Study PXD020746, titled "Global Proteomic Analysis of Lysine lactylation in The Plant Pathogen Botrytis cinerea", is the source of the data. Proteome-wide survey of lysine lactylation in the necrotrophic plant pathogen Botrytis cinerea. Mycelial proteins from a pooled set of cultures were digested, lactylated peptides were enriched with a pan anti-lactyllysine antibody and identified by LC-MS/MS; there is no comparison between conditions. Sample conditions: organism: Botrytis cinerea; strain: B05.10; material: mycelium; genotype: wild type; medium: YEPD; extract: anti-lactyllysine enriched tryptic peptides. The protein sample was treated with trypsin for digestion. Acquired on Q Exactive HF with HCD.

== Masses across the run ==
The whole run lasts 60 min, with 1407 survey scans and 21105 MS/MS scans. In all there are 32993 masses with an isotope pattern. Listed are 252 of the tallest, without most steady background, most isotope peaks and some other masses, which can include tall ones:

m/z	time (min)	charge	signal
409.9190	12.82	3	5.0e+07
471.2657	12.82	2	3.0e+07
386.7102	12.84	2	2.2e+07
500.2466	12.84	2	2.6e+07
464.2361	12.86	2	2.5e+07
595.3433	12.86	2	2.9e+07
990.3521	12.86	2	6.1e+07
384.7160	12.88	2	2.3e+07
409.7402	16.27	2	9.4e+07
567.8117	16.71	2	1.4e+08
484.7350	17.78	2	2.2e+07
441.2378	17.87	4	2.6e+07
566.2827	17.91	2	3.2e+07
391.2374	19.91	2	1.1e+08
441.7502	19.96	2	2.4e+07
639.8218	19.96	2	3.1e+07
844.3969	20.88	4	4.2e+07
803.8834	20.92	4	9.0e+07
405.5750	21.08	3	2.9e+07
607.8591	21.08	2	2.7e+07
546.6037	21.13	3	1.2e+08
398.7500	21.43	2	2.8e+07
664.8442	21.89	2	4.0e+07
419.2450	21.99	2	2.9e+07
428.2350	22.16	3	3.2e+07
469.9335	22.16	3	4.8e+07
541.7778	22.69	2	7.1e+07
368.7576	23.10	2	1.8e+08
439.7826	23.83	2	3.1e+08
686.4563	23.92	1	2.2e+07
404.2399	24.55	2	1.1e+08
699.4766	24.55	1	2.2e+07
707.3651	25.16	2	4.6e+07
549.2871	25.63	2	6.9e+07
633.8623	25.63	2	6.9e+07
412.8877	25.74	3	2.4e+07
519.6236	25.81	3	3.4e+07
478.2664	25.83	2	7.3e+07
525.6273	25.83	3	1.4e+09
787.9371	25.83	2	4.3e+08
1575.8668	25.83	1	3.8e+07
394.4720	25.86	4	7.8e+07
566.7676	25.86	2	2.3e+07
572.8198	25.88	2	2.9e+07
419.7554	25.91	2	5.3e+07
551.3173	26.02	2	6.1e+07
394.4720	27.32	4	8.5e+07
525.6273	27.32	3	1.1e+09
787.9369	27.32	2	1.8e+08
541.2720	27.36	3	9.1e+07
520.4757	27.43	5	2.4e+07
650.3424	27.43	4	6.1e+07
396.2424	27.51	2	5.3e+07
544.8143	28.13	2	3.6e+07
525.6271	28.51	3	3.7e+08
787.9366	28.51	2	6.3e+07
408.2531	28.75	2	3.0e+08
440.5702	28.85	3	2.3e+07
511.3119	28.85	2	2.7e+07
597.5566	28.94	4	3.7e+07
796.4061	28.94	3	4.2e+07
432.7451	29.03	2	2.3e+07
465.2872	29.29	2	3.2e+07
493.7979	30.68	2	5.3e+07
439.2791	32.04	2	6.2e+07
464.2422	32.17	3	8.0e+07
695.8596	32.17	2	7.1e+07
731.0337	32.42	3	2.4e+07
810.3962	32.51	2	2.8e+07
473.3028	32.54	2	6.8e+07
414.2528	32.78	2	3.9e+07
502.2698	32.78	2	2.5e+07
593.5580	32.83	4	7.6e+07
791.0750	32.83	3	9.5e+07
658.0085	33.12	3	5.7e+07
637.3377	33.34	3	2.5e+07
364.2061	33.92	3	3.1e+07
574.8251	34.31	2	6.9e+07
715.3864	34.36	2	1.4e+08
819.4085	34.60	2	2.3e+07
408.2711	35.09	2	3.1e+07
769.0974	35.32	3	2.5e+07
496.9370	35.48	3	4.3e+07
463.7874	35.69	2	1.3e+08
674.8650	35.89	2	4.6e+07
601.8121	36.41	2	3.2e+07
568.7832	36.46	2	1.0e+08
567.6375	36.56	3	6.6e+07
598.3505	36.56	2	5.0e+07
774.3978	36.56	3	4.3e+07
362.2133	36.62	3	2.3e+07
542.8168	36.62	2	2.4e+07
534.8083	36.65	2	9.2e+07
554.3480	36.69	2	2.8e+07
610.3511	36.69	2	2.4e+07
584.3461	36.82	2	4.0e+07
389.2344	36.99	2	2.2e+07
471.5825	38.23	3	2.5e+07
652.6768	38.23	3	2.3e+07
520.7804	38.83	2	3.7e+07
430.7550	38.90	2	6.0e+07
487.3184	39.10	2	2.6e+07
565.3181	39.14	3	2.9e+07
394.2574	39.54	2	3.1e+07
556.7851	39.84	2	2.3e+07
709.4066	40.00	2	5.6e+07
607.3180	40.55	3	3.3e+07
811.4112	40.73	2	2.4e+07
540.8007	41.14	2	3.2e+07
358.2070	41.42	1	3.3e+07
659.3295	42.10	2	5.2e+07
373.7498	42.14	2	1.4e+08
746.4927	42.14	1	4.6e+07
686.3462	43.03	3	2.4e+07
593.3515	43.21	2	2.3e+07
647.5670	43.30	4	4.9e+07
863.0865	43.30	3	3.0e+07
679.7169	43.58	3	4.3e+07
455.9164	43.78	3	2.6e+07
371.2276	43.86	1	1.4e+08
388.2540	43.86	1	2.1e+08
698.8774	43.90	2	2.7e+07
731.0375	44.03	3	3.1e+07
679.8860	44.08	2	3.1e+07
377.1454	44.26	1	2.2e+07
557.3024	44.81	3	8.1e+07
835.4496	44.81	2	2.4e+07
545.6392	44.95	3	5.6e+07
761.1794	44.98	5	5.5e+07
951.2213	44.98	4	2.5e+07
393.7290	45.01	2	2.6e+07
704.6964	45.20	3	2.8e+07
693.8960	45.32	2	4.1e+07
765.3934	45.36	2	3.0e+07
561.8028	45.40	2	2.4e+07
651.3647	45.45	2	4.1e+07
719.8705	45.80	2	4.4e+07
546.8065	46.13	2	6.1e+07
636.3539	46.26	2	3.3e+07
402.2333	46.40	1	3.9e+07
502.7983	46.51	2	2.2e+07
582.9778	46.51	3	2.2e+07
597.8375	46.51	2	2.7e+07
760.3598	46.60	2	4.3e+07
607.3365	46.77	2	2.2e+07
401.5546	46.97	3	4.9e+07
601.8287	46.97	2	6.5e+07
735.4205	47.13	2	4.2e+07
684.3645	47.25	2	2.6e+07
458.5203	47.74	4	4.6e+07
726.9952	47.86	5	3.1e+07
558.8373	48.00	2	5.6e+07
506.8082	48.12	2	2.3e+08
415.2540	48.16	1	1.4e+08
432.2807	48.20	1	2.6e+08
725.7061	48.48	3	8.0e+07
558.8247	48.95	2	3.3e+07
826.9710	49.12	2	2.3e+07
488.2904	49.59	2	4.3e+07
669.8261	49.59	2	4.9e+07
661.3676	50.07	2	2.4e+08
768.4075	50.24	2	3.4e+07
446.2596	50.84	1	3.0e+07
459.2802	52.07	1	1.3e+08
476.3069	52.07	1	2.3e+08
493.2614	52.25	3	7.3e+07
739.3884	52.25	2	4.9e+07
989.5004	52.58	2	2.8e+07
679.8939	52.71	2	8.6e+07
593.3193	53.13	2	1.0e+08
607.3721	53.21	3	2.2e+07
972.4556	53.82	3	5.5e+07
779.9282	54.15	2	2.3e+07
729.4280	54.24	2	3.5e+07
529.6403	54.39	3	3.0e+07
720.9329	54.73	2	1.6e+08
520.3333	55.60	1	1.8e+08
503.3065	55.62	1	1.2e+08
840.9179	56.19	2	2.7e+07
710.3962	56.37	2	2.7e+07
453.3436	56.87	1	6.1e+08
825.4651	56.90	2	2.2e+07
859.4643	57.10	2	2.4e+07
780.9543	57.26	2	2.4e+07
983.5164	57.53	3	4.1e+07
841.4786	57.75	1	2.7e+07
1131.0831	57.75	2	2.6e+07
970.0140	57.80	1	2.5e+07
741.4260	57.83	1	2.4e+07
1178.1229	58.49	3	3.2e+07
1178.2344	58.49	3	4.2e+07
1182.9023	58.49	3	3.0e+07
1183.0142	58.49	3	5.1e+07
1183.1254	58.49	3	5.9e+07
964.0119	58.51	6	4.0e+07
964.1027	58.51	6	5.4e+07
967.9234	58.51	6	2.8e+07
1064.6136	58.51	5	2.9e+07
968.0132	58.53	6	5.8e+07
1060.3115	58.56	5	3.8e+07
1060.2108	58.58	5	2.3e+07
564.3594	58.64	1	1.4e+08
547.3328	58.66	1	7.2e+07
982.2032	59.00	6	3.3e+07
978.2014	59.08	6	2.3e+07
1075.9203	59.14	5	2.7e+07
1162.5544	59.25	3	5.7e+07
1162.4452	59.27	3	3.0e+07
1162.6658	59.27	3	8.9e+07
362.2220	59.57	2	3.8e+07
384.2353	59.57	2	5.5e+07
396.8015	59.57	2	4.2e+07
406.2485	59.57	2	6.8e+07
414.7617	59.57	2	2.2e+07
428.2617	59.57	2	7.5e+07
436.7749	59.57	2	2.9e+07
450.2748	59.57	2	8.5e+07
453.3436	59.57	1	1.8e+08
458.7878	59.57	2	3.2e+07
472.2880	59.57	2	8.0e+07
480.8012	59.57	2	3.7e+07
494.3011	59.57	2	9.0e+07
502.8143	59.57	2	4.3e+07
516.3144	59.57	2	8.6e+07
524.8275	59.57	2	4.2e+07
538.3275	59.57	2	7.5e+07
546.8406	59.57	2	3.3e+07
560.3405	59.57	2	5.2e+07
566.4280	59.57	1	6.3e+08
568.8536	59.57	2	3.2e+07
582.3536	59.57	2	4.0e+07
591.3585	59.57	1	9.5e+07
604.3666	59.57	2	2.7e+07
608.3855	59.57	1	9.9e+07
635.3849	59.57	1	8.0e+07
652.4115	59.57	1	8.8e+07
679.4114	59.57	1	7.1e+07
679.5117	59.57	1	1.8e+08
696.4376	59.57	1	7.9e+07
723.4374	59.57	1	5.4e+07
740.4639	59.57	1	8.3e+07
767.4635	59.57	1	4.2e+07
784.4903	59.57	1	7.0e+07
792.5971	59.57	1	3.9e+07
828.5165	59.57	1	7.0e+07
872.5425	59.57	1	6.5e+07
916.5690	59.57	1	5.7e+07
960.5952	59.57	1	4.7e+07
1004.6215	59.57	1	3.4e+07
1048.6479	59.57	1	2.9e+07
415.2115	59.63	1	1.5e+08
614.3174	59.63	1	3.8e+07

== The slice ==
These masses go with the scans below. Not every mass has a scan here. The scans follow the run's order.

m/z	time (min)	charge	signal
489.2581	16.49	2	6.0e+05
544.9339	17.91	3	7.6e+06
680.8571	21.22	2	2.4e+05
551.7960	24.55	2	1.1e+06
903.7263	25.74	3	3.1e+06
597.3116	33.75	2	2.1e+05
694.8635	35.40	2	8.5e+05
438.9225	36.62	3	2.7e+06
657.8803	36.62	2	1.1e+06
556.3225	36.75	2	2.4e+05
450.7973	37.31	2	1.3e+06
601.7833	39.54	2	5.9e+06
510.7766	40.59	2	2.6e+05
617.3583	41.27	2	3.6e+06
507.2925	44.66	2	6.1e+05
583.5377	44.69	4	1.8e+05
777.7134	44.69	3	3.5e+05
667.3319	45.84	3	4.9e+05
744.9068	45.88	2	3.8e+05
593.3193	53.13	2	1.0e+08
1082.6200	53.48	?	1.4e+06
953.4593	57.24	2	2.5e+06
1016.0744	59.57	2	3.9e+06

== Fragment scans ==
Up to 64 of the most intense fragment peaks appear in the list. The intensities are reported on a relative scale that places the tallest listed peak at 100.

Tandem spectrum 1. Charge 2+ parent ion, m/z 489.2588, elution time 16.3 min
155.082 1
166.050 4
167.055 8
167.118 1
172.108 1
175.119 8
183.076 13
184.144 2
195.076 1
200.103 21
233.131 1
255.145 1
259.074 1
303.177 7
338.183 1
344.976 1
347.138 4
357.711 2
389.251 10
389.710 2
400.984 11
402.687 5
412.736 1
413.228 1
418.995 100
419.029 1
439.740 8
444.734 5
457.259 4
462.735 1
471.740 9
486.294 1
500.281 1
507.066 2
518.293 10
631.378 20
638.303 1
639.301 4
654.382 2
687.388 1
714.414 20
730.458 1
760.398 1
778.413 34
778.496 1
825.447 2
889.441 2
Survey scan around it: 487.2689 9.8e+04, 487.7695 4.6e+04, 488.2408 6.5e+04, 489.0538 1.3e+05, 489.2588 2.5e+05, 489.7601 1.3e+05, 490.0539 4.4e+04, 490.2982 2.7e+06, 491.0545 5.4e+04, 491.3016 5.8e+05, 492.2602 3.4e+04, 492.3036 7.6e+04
Fragment annotation: 175.119 is y1, 389.251 is y2, 518.293 is y3, 631.378 is y4, 778.413 is y5, 389.710 is y5²⁺, 200.103 is b2, 347.138 is b3, 500.281 is y3-H2O, 714.414 is y5-CH4SO, 760.398 is y5-H2O, 357.711 is y5-CH4SO²⁺, 889.441 is y6-NH3, 444.734 is y6-H2O²⁺, 183.076 is b2-NH3, 172.108 is a2, 457.259 is precursor-CH4SO²⁺
ID: AQM(ox)LEK(hib)R, fairly high

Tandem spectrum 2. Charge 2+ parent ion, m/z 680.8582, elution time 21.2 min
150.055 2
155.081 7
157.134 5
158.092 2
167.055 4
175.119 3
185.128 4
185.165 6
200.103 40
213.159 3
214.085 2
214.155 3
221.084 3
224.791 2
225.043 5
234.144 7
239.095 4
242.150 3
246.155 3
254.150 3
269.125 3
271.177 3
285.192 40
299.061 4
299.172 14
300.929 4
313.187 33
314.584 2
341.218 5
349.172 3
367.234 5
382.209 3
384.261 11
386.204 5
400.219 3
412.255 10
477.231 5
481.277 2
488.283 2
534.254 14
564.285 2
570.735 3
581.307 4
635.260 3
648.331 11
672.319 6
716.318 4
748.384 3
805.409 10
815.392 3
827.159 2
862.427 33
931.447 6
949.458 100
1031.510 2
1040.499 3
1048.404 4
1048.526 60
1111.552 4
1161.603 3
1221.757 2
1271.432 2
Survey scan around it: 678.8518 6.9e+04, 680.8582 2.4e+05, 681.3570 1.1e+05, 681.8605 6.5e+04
Fragment annotation: 234.144 is y2, 349.172 is y3, 477.231 is y5, 534.254 is y6, 748.384 is y7, 805.409 is y8, 862.427 is y9, 949.458 is y10, 1048.526 is y11, 1161.603 is y12, 581.307 is y12²⁺, 200.103 is b3, 313.187 is b4, 412.255 is b5, 564.285 is b13²⁺, 931.447 is y10-H2O, 1031.510 is y11-NH3, 481.277 is b6-H2O, 285.192 is a4, 384.261 is a5, 157.134 is internal AI-CO, 185.128 is internal AI, 185.165 is internal IV-CO, 213.159 is internal IV, 242.150 is internal GAI, 341.218 is internal GAIV, 386.204 is internal GGK(hib)G, 400.219 is internal K(hib)GGA
ID: AGAIVSGGK(hib)GGADSK, fairly high

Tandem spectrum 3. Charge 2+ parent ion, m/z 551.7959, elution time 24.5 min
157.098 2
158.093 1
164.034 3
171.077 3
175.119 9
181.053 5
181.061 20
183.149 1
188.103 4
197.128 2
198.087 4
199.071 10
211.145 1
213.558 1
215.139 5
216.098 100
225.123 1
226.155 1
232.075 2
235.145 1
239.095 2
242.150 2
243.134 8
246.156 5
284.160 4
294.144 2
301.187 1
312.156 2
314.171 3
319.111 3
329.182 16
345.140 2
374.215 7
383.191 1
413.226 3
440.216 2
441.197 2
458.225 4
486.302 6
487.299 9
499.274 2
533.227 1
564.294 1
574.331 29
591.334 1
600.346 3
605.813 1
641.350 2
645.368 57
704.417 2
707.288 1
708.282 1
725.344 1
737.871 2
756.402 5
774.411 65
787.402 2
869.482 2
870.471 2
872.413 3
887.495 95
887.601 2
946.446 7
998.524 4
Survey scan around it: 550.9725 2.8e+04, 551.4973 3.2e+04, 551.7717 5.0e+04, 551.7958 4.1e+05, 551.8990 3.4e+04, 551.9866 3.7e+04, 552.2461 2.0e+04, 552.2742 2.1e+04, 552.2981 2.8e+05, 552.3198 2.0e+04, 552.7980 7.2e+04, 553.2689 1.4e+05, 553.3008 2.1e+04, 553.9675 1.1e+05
Fragment annotation: 175.119 is y1, 246.156 is y2, 374.215 is y3, 487.299 is y4, 574.331 is y5, 645.368 is y6, 774.411 is y7, 887.495 is y8, 216.098 is b2, 329.182 is b3, 458.225 is b4, 158.093 is y1-NH3, 756.402 is y7-H2O, 869.482 is y8-H2O, 870.471 is y8-NH3, 998.524 is y9-NH3, 499.274 is y9-H2O²⁺, 198.087 is b2-H2O, 199.071 is b2-NH3, 312.156 is b3-NH3, 440.216 is b4-H2O, 441.197 is b4-NH3, 188.103 is a2, 301.187 is a3, 215.139 is internal LE-CO, 225.123 is internal LE-H2O, 242.150 is internal QL, 243.134 is internal LE, 314.171 is internal LEA
ID: SQLEASIQAR, high

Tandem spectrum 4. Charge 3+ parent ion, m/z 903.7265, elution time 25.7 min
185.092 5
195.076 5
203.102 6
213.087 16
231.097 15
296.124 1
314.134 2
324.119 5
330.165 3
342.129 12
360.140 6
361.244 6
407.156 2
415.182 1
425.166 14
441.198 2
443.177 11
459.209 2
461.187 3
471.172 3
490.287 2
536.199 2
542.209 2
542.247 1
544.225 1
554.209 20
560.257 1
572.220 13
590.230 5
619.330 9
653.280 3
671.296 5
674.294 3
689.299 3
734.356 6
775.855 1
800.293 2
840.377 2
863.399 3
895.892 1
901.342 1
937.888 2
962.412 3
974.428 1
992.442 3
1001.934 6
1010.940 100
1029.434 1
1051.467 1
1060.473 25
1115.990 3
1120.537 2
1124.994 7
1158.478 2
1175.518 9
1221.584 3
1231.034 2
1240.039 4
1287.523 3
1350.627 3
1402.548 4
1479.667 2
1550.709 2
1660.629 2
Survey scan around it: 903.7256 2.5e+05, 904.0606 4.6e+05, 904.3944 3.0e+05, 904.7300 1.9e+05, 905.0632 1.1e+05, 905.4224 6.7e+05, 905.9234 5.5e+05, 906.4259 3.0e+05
Fragment annotation: 361.244 is y2, 490.287 is y3, 619.330 is y4, 734.356 is y5, 863.399 is y6, 992.442 is y7, 1120.537 is y8, 1221.584 is y9, 1350.627 is y10, 1479.667 is y11, 1550.709 is y12, 775.855 is y12²⁺, 840.377 is y13²⁺, 962.412 is y15²⁺, 1010.940 is y16²⁺, 1060.473 is y17²⁺, 1124.994 is y18²⁺, 1175.518 is y19²⁺, 1240.039 is y20²⁺, 231.097 is b2, 360.140 is b3, 461.187 is b4, 590.230 is b5, 689.299 is b6, 974.428 is y7-H2O, 895.892 is y14-H2O²⁺, 1001.934 is y16-H2O²⁺, 1051.467 is y17-H2O²⁺, 1115.990 is y18-H2O²⁺, 1231.034 is y20-H2O²⁺, 213.087 is b2-H2O, 342.129 is b3-H2O, 443.177 is b4-H2O, 572.220 is b5-H2O, 203.102 is a2, 330.165 is internal TEV, 441.198 is internal EVPD, 459.209 is internal ETEV, 471.172 is internal PDEE, 542.209 is internal PDEEA
ID: ETETEVPDEEAEETKEEDEEK(hib)K, fairly high

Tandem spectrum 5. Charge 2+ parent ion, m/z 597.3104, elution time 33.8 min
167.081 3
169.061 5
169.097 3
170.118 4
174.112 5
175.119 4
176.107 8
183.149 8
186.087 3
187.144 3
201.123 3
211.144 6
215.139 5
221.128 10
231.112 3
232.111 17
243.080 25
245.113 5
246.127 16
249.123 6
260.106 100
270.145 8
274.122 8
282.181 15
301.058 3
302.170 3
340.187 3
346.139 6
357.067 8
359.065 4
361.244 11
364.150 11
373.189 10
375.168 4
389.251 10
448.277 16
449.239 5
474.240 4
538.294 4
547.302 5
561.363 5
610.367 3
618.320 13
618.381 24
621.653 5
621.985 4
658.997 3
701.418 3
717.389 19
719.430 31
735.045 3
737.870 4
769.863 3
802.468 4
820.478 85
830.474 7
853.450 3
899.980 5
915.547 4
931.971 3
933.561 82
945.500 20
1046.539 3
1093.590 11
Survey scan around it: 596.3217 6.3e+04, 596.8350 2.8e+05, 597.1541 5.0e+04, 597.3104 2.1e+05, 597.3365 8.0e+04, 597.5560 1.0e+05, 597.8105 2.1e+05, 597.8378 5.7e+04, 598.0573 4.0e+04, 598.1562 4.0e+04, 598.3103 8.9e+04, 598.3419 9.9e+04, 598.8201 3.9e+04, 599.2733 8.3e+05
Fragment annotation: 175.119 is y1, 389.251 is y2, 618.320 is y4, 717.389 is y5, 830.474 is y6, 945.500 is y7, 1046.539 is y8, 249.123 is b2, 364.150 is b3, 231.112 is b2-H2O, 346.139 is b3-H2O, 221.128 is a2
ID: FTDIVNDK(hib)R, fairly high

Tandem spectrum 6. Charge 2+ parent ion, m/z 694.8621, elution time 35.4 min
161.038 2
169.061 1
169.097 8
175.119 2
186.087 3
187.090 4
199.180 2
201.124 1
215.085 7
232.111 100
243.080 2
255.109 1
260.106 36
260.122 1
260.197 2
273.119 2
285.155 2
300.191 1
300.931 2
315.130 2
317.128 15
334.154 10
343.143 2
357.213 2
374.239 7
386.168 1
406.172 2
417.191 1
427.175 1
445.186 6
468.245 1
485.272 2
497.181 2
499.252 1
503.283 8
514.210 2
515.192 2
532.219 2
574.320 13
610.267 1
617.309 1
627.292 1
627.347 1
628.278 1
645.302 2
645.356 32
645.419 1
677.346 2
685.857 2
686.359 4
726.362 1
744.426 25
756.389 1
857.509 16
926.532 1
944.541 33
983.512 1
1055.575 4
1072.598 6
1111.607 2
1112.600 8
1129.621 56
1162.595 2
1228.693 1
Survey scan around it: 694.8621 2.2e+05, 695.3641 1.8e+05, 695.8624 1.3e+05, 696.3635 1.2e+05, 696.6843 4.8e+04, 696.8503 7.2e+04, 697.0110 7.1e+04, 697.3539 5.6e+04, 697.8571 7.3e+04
Fragment annotation: 260.197 is y2, 374.239 is y3, 503.283 is y4, 574.320 is y5, 645.356 is y6, 744.426 is y7, 857.509 is y8, 944.541 is y9, 1072.598 is y10, 1129.621 is y11, 1228.693 is y12, 260.106 is b2, 317.128 is b3, 445.186 is b4, 532.219 is b5, 645.302 is b6, 357.213 is y3-NH3, 485.272 is y4-H2O, 627.347 is y6-H2O, 926.532 is y9-H2O, 1055.575 is y10-NH3, 1111.607 is y11-H2O, 1112.600 is y11-NH3, 427.175 is b4-H2O, 514.210 is b5-H2O, 515.192 is b5-NH3, 627.292 is b6-H2O, 628.278 is b6-NH3, 726.362 is b7-H2O, 232.111 is a2, 417.191 is a4, 617.309 is a6, 685.857 is precursor-H2O²⁺, 186.087 is internal GQ, 201.124 is internal SL, 255.109 is internal GQS-H2O, 273.119 is internal GQS, 285.155 is internal VGQ, 300.191 is internal SLV, 315.130 is internal AEN, 386.168 is internal AAEN
ID: C(cam)VGQSLVAAENLK, high

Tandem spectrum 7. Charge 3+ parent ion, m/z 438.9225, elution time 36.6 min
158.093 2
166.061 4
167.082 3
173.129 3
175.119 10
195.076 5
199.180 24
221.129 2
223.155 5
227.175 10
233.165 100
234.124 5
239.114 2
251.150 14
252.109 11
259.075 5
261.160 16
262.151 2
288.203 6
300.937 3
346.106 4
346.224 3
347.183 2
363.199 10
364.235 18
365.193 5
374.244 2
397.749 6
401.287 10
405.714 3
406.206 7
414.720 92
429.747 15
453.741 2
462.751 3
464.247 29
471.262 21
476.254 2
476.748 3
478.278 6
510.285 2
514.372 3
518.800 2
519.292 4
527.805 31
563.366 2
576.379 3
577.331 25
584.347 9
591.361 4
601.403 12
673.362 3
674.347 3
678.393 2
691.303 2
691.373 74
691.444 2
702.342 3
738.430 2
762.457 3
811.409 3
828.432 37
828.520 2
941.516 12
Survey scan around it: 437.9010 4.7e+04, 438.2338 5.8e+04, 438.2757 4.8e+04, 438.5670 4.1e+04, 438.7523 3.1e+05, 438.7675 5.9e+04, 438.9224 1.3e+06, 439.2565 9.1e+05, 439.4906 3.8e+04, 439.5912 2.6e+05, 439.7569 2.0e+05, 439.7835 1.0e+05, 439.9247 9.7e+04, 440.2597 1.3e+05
Fragment annotation: 175.119 is y1, 262.151 is y2, 363.199 is y3, 464.247 is y4, 577.331 is y5, 691.373 is y6, 828.432 is y7, 414.720 is y7²⁺, 941.516 is y8, 471.262 is y8²⁺, 527.805 is y9²⁺, 584.347 is y10²⁺, 261.160 is b2, 374.244 is b3, 738.430 is b6, 158.093 is y1-NH3, 673.362 is y6-H2O, 674.347 is y6-NH3, 811.409 is y7-NH3, 405.714 is y7-H2O²⁺, 406.206 is y7-NH3²⁺, 462.751 is y8-NH3²⁺, 519.292 is y9-NH3²⁺, 518.800 is b9-NH3²⁺, 233.165 is a2, 199.180 is internal II-CO, 223.155 is internal LH-CO, 227.175 is internal II, 251.150 is internal LH, 252.109 is internal HN, 364.235 is internal ILH, 365.193 is internal LHN, 478.278 is internal ILHN
ID: FIILHNLTTSR, high

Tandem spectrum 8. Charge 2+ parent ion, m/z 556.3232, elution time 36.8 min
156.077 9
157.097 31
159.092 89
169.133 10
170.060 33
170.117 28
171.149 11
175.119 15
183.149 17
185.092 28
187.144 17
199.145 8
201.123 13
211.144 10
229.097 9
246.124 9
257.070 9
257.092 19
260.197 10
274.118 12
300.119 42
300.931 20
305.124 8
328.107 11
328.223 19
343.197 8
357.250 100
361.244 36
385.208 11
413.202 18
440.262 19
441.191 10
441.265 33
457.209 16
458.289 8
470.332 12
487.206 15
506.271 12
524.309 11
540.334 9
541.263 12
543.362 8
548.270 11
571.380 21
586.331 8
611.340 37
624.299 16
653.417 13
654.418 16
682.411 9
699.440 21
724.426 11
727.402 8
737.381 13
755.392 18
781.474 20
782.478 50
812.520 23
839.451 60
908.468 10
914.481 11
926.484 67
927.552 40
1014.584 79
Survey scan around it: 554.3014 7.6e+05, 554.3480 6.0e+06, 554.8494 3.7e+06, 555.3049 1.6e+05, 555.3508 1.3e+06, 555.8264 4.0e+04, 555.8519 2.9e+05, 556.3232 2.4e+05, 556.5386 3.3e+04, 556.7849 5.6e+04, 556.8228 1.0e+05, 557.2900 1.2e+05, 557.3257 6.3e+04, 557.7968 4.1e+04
Fragment annotation: 260.197 is y2, 357.250 is y3, 470.332 is y4, 571.380 is y5, 699.440 is y6, 812.520 is y7, 927.552 is y8, 1014.584 is y9, 185.092 is b2, 300.119 is b3, 413.202 is b4, 541.263 is b5, 755.392 is b7, 682.411 is y6-NH3, 624.299 is b6-H2O, 737.381 is b7-H2O, 157.097 is a2, 385.208 is a4, 727.402 is a7, 343.197 is internal LQT
ID: PSDLQTLPLK, high

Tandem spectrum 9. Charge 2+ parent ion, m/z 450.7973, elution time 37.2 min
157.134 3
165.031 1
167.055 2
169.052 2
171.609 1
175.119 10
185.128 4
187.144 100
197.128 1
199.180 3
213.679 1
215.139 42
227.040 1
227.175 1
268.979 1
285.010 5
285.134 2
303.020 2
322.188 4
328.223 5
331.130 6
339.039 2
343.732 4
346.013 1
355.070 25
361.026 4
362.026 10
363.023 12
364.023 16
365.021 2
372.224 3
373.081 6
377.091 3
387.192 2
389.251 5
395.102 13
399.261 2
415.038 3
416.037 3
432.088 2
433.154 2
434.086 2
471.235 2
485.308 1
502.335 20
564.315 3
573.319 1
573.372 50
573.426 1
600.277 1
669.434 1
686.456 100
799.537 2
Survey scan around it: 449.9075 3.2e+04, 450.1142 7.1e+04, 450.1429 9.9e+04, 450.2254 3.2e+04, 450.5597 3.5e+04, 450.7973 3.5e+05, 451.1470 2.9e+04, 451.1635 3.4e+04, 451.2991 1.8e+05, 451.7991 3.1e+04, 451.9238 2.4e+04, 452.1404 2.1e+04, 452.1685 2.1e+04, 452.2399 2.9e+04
Fragment annotation: 175.119 is y1, 389.251 is y2, 502.335 is y3, 573.372 is y4, 686.456 is y5, 343.732 is y5²⁺, 799.537 is y6, 215.139 is b2, 328.223 is b3, 399.261 is b4, 372.224 is y2-NH3, 485.308 is y3-NH3, 669.434 is y5-NH3, 197.128 is b2-H2O, 187.144 is a2, 157.134 is internal LA-CO, 185.128 is internal LA, 199.180 is internal LL-CO, 227.175 is internal LL
ID: TLLAIK(hib)R, fairly high

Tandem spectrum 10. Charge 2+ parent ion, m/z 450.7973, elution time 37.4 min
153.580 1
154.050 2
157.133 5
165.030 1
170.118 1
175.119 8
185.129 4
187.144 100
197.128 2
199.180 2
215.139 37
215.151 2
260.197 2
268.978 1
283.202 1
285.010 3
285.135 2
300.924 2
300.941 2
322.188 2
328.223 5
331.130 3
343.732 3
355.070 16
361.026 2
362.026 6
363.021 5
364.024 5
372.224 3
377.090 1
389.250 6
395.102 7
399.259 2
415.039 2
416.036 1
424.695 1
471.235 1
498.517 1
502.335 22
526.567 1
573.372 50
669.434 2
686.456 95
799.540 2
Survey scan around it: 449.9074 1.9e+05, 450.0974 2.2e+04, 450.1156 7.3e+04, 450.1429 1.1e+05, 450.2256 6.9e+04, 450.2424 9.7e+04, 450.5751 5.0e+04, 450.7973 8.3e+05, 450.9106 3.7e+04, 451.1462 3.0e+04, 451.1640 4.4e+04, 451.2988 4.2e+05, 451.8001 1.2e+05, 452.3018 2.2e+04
Same precursor as scan 9 and at about the same time. Shared peaks include scan 9's b4, y1, y2, y3, y4, y5, y5²⁺ and y6.
Fragment annotation: 175.119 is y1, 389.250 is y2, 502.335 is y3, 573.372 is y4, 686.456 is y5, 343.732 is y5²⁺, 799.540 is y6, 215.139 is b2, 328.223 is b3, 399.259 is b4, 372.224 is y2-NH3, 669.434 is y5-NH3, 197.128 is b2-H2O, 187.144 is a2, 157.133 is internal LA-CO, 185.129 is internal LA
ID: TLLAIK(hib)R, fairly high

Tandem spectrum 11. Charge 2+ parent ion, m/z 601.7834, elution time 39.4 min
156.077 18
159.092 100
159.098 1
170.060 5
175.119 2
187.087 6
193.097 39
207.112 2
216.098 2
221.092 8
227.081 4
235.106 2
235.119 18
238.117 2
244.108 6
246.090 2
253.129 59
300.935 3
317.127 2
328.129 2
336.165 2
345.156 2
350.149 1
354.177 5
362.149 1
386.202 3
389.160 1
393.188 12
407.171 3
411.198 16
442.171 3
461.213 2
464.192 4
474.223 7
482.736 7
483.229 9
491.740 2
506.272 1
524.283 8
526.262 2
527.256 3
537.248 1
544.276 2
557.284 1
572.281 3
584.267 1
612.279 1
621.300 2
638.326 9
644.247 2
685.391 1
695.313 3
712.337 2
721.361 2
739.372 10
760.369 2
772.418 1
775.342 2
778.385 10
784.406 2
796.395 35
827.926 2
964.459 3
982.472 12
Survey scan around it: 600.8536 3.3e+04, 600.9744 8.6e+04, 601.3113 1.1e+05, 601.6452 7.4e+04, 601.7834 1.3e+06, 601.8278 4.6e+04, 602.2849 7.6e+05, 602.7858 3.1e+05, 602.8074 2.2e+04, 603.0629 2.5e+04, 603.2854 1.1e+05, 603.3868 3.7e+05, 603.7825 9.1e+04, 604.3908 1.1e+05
Fragment annotation: 156.077 is y1, 253.129 is y2, 354.177 is y3, 411.198 is y4, 524.283 is y5, 638.326 is y6, 739.372 is y7, 796.395 is y8, 982.472 is y9, 491.740 is y9²⁺, 221.092 is b2, 407.171 is b3, 464.192 is b4, 235.119 is y2-H2O, 336.165 is y3-H2O, 393.188 is y4-H2O, 506.272 is y5-H2O, 621.300 is y6-NH3, 721.361 is y7-H2O, 778.385 is y8-H2O, 964.459 is y9-H2O, 482.736 is y9-H2O²⁺, 483.229 is y9-NH3²⁺, 389.160 is b3-H2O, 775.342 is b7-NH3, 193.097 is a2, 216.098 is internal TN, 244.108 is internal WG, 345.156 is internal WGT, 350.149 is internal YW, 386.202 is internal GTNL, 159.092 is immonium W
ID: GYWGTNLGTPH, high

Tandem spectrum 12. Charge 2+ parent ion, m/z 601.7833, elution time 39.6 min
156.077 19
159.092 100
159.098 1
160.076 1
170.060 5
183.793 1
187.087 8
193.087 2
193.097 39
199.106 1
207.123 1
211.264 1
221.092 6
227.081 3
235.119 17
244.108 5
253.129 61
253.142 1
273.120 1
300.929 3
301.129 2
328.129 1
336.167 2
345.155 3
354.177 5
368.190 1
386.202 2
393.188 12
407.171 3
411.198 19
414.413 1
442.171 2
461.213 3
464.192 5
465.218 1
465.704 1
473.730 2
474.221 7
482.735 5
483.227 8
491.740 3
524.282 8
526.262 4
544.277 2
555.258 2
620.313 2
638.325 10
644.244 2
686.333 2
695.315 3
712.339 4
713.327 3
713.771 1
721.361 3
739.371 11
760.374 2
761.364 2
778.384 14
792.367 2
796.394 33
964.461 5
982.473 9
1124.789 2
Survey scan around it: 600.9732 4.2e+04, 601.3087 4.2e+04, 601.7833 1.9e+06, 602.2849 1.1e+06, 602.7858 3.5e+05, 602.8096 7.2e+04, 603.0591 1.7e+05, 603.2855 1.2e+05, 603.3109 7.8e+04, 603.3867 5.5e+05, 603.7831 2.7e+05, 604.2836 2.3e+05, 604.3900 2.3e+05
Same precursor as scan 11 and at about the same time. The peaks in common include that scan's y3, y4, y5, y6, y7, y8, y9 and y9²⁺.
Fragment annotation: 156.077 is y1, 253.129 is y2, 354.177 is y3, 411.198 is y4, 524.282 is y5, 638.325 is y6, 739.371 is y7, 796.394 is y8, 982.473 is y9, 491.740 is y9²⁺, 221.092 is b2, 407.171 is b3, 464.192 is b4, 792.367 is b7, 235.119 is y2-H2O, 336.167 is y3-H2O, 393.188 is y4-H2O, 620.313 is y6-H2O, 721.361 is y7-H2O, 778.384 is y8-H2O, 964.461 is y9-H2O, 482.735 is y9-H2O²⁺, 483.227 is y9-NH3²⁺, 193.097 is a2, 199.106 is internal TP, 244.108 is internal WG, 273.120 is internal GTN, 345.155 is internal WGT, 386.202 is internal GTNL, 159.092 is immonium W
ID: GYWGTNLGTPH, high

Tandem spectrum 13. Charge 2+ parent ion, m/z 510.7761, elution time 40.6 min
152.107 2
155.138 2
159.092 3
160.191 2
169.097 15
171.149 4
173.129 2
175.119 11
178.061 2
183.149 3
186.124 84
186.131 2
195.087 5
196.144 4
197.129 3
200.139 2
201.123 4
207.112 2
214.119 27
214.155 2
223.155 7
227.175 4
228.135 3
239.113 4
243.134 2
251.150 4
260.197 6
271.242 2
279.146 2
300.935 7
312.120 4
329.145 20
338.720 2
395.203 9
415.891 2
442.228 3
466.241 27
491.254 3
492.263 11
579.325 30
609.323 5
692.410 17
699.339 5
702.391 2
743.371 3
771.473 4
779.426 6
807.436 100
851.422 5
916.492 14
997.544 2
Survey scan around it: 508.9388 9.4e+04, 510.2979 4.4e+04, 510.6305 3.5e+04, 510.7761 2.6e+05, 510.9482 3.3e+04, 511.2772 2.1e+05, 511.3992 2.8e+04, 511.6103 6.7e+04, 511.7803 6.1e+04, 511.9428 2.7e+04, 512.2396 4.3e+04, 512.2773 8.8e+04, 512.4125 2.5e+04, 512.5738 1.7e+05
Fragment annotation: 175.119 is y1, 395.203 is y3, 466.241 is y4, 579.325 is y5, 692.410 is y6, 807.436 is y7, 214.119 is b2, 329.145 is b3, 442.228 is b4, 312.120 is b3-NH3, 609.323 is b6-NH3, 186.124 is a2, 227.175 is internal IL
ID: NVDILAGYR, fairly high

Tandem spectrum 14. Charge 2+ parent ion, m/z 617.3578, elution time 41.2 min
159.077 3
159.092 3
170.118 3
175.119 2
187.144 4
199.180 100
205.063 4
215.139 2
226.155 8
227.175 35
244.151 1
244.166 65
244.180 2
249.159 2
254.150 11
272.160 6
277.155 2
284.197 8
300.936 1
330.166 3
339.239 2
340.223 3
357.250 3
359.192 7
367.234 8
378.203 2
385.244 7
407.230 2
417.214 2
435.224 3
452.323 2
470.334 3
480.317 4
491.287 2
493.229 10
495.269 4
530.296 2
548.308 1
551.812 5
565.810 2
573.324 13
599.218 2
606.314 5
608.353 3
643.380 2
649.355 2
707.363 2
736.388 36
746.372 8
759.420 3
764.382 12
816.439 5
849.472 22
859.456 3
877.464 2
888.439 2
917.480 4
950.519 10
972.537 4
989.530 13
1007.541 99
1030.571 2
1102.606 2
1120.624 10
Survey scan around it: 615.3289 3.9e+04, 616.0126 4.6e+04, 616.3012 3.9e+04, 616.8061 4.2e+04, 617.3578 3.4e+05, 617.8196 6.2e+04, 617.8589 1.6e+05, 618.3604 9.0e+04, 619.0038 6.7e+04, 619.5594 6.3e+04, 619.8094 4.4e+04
Fragment annotation: 244.166 is y2, 359.192 is y3, 573.324 is y4, 736.388 is y5, 849.472 is y6, 950.519 is y7, 1007.541 is y8, 1120.624 is y9, 227.175 is b2, 284.197 is b3, 385.244 is b4, 226.155 is y2-H2O, 989.530 is y8-H2O, 495.269 is y8-H2O²⁺, 1102.606 is y9-H2O, 551.812 is y9-H2O²⁺, 367.234 is b4-H2O, 480.317 is b5-H2O, 643.380 is b6-H2O, 972.537 is b8-H2O, 199.180 is a2, 357.250 is a4, 608.353 is precursor-H2O²⁺, 159.077 is internal GT, 187.144 is internal TL-CO, 215.139 is internal TL, 249.159 is internal LY-CO, 254.150 is internal LGT-H2O, 272.160 is internal LGT, 277.155 is internal LY, 330.166 is internal K(hib)D, 378.203 is internal YK(hib), 435.224 is internal GTLY, 491.287 is internal LYK(hib), 493.229 is internal YK(hib)D, 606.314 is internal LYK(hib)D
ID: LLGTLYK(hib)DPK, fairly high

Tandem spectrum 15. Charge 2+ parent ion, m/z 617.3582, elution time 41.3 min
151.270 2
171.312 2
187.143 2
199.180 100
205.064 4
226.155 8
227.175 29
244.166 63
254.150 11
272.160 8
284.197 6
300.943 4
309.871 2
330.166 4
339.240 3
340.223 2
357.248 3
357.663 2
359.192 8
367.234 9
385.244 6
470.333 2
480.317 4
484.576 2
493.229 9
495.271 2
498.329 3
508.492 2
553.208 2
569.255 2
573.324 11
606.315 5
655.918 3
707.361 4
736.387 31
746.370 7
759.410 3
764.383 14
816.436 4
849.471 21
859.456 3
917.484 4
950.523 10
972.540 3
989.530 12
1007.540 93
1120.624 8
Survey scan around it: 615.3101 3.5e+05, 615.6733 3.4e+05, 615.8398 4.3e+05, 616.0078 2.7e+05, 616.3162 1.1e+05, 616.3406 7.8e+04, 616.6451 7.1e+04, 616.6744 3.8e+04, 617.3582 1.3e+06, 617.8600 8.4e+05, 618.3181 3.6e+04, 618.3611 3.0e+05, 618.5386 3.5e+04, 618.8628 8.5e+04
The same precursor as scan 14 and at about the same time. Shared peaks include that scan's y2, y3, y4, y5, y6, y7, y8 and y9.
Fragment annotation: 244.166 is y2, 359.192 is y3, 573.324 is y4, 736.387 is y5, 849.471 is y6, 950.523 is y7, 1007.540 is y8, 1120.624 is y9, 227.175 is b2, 284.197 is b3, 385.244 is b4, 498.329 is b5, 226.155 is y2-H2O, 989.530 is y8-H2O, 495.271 is y8-H2O²⁺, 367.234 is b4-H2O, 480.317 is b5-H2O, 972.540 is b8-H2O, 199.180 is a2, 357.248 is a4, 470.333 is a5, 254.150 is internal LGT-H2O, 272.160 is internal LGT, 330.166 is internal K(hib)D, 493.229 is internal YK(hib)D, 606.315 is internal LYK(hib)D
ID: LLGTLYK(hib)DPK, fairly high

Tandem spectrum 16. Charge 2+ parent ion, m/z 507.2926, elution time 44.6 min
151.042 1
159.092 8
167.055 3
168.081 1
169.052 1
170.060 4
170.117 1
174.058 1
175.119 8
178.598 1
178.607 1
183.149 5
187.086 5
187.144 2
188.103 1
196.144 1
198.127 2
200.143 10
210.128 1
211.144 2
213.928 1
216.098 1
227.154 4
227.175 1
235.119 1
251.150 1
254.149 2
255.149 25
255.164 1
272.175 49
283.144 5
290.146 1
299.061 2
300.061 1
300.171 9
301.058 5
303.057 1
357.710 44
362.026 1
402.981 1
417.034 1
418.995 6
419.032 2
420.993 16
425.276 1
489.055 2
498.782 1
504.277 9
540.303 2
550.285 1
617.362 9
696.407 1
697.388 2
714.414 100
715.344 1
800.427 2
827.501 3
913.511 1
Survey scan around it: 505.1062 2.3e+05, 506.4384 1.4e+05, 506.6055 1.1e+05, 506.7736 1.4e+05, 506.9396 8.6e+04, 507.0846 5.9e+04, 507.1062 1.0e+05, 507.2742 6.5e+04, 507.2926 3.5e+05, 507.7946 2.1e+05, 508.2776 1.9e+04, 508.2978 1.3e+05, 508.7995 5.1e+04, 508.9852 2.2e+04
Fragment annotation: 175.119 is y1, 290.146 is y2, 504.277 is y3, 617.362 is y4, 714.414 is y5, 357.710 is y5²⁺, 827.501 is y6, 300.171 is b2, 696.407 is y5-H2O, 697.388 is y5-NH3, 272.175 is a2, 498.782 is precursor-NH3²⁺, 183.149 is internal LP-CO, 211.144 is internal LP, 425.276 is internal PLK(hib), 540.303 is internal PLK(hib)D, 159.092 is immonium W
ID: WLPLK(hib)DR, fairly high

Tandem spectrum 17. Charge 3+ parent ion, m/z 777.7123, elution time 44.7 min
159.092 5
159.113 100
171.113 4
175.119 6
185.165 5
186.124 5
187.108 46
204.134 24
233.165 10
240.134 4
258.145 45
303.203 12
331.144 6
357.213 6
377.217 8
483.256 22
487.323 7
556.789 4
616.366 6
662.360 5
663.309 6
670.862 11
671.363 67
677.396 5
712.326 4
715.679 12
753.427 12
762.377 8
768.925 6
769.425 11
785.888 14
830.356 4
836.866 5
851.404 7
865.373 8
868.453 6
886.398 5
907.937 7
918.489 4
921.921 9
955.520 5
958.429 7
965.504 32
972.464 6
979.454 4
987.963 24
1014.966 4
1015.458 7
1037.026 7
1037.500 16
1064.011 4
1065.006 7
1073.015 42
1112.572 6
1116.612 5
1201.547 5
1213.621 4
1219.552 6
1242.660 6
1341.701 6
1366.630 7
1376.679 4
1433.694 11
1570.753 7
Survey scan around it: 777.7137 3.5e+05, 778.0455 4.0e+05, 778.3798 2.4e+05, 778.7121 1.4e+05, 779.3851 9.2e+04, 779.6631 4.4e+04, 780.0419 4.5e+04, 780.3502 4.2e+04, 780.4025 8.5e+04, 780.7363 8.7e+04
Fragment annotation: 204.134 is y2, 303.203 is y3, 487.323 is y5, 616.366 is y6, 753.427 is y7, 377.217 is y7²⁺, 868.453 is y8, 965.504 is y9, 483.256 is y9²⁺, 1112.572 is y10, 556.789 is y10²⁺, 1213.621 is y11, 1376.679 is y12, 1433.694 is y13, 1570.753 is y14, 785.888 is y14²⁺, 851.404 is y15²⁺, 907.937 is y16²⁺, 987.963 is y17²⁺, 1037.500 is y18²⁺, 1073.015 is y19²⁺, 715.679 is y19³⁺, 187.108 is b2, 258.145 is b3, 357.213 is b4, 1219.552 is b11, 1366.630 is b12, 958.429 is b17²⁺, 1014.966 is b18²⁺, 186.124 is y2-H2O, 979.454 is y17-NH3²⁺, 1064.011 is y19-H2O²⁺, 240.134 is b3-H2O, 1201.547 is b11-H2O, 159.113 is a2, 171.113 is internal VA, 331.144 is internal AVC(cam), 663.309 is internal PDHEAL
ID: SVAVC(cam)LMHGYTFPDHEALVGK, high

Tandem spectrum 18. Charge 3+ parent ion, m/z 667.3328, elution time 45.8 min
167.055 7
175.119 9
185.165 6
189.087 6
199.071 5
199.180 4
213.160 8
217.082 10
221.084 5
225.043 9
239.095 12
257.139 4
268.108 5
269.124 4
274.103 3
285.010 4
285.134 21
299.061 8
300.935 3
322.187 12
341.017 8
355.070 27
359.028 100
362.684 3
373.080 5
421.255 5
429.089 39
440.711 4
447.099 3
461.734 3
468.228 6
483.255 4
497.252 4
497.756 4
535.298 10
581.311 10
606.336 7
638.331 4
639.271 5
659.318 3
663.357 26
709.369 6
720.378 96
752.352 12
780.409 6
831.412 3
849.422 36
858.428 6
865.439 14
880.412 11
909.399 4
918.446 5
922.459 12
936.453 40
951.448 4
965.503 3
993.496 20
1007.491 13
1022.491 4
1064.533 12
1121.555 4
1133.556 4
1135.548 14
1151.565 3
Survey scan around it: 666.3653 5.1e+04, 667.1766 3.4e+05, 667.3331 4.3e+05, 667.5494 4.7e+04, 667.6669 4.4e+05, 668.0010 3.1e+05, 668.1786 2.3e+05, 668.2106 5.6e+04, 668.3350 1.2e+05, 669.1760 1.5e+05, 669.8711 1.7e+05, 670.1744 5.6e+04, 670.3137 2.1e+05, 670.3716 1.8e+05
Fragment annotation: 175.119 is y1, 322.187 is y2, 421.255 is y3, 535.298 is y4, 606.336 is y5, 663.357 is y6, 720.378 is y7, 849.422 is y8, 936.453 is y9, 1007.491 is y10, 1135.548 is y12, 858.428 is y17²⁺, 285.134 is b2, 639.271 is b5, 752.352 is b6, 865.439 is b7, 922.459 is b8, 461.734 is b8²⁺, 993.496 is b9, 497.252 is b9²⁺, 1064.533 is b10, 1151.565 is b11, 831.412 is y8-H2O, 918.446 is y9-H2O, 1133.556 is b11-H2O, 257.139 is a2, 965.503 is a9, 189.087 is internal SE-CO, 199.071 is internal SE-H2O, 217.082 is internal SE, 274.103 is internal SEG, 468.228 is internal PPC(cam)L, 581.311 is internal PPC(cam)LI, 638.331 is internal PPC(cam)LIG, 497.756 is b9²⁺ 13C
ID: FHPPC(cam)LIGAASEGGANVFR, high

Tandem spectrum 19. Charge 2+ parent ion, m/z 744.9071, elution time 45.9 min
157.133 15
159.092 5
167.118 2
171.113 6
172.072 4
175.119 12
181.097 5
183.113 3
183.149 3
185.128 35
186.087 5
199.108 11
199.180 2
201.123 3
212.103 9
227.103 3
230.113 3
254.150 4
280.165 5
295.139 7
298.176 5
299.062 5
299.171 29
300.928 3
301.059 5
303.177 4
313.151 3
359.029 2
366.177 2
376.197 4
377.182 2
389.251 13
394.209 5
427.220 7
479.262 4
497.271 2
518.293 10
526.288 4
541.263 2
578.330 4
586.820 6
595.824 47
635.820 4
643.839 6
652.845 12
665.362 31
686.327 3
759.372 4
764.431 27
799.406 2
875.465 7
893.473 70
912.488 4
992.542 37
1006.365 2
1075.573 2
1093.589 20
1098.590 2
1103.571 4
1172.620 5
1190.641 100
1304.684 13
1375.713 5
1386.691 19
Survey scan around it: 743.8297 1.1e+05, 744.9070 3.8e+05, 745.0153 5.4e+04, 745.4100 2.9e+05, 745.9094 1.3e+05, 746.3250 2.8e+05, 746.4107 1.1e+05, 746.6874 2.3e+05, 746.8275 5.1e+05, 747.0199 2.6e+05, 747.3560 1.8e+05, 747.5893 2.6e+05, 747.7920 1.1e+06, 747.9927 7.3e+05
Fragment annotation: 175.119 is y1, 389.251 is y2, 518.293 is y3, 665.362 is y4, 764.431 is y5, 893.473 is y6, 992.542 is y7, 1093.589 is y8, 1190.641 is y9, 595.824 is y9²⁺, 1304.684 is y10, 652.845 is y10²⁺, 1375.713 is y11, 185.128 is b2, 299.171 is b3, 497.271 is b5, 875.465 is y6-H2O, 1075.573 is y8-H2O, 1172.620 is y9-H2O, 586.820 is y9-H2O²⁺, 643.839 is y10-H2O²⁺, 167.118 is b2-H2O, 479.262 is b5-H2O, 578.330 is b6-H2O, 157.133 is a2, 171.113 is internal PT-CO, 181.097 is internal PT-H2O, 183.113 is internal TV-H2O, 186.087 is internal AN, 199.108 is internal PT, 201.123 is internal TV, 212.103 is internal NP, 280.165 is internal PTV-H2O, 295.139 is internal NPT-H2O, 298.176 is internal PTV, 313.151 is internal NPT, 427.220 is internal PTVE, 526.288 is internal PTVEV
ID: IANPTVEVFEK(hib)R, fairly high

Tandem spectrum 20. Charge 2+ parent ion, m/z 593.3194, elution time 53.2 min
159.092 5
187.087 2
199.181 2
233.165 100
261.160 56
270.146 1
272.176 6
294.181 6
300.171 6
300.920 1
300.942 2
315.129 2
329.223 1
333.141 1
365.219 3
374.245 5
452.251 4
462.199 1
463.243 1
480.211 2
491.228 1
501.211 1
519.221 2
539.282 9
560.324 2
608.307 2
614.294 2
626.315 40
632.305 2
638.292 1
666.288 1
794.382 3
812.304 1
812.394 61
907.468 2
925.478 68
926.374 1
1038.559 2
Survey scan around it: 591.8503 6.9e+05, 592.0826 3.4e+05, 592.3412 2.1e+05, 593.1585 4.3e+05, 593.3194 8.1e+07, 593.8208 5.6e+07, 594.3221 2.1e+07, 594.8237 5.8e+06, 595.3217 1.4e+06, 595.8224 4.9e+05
Fragment annotation: 294.181 is y2, 365.219 is y3, 452.251 is y4, 539.282 is y5, 270.146 is y5²⁺, 626.315 is y6, 812.394 is y7, 925.478 is y8, 463.243 is y8²⁺, 1038.559 is y9, 261.160 is b2, 374.245 is b3, 560.324 is b4, 608.307 is y6-H2O, 794.382 is y7-H2O, 907.468 is y8-H2O, 233.165 is a2, 272.176 is internal IW-CO, 300.171 is internal IW, 333.141 is internal SSSA, 159.092 is immonium W
ID: FIIWSSSAFK, high

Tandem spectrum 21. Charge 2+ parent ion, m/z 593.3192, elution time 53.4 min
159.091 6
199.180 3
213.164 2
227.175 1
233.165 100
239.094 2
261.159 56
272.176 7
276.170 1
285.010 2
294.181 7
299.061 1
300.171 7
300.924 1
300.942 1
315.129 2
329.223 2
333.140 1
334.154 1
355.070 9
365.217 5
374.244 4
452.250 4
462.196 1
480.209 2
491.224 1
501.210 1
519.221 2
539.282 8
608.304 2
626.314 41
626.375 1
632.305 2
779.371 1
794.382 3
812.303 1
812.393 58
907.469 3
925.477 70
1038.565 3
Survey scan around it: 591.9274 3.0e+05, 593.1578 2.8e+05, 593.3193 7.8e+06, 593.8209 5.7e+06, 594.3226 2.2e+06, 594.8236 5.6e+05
Same precursor as scan 20 and at about the same time. Shared peaks include scan 20's y2, y3, y4, y5, y6, y7, y8 and y9.
Fragment annotation: 294.181 is y2, 365.217 is y3, 452.250 is y4, 539.282 is y5, 626.314 is y6, 812.393 is y7, 925.477 is y8, 1038.565 is y9, 261.159 is b2, 374.244 is b3, 276.170 is y2-H2O, 608.304 is y6-H2O, 794.382 is y7-H2O, 907.469 is y8-H2O, 233.165 is a2, 199.180 is internal II-CO, 227.175 is internal II, 272.176 is internal IW-CO, 300.171 is internal IW, 333.140 is internal SSSA, 159.091 is immonium W
ID: FIIWSSSAFK, high

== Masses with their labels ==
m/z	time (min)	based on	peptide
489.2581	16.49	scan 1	AQM(ox)LEK(hib)R
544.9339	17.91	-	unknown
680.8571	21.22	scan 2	AGAIVSGGK(hib)GGADSK
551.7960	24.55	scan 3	SQLEASIQAR
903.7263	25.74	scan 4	ETETEVPDEEAEETKEEDEEK(hib)K
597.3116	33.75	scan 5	FTDIVNDK(hib)R
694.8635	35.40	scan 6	C(cam)VGQSLVAAENLK
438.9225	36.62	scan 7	FIILHNLTTSR
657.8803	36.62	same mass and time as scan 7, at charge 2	FIILHNLTTSR
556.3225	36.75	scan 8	PSDLQTLPLK
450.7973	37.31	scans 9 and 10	TLLAIK(hib)R
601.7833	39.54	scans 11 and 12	GYWGTNLGTPH
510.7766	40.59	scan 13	NVDILAGYR
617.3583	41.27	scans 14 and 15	LLGTLYK(hib)DPK
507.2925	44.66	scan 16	WLPLK(hib)DR
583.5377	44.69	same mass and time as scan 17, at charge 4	SVAVC(cam)LMHGYTFPDHEALVGK
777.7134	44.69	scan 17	SVAVC(cam)LMHGYTFPDHEALVGK
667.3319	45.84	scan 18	FHPPC(cam)LIGAASEGGANVFR
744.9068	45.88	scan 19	IANPTVEVFEK(hib)R
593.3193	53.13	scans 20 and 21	FIIWSSSAFK
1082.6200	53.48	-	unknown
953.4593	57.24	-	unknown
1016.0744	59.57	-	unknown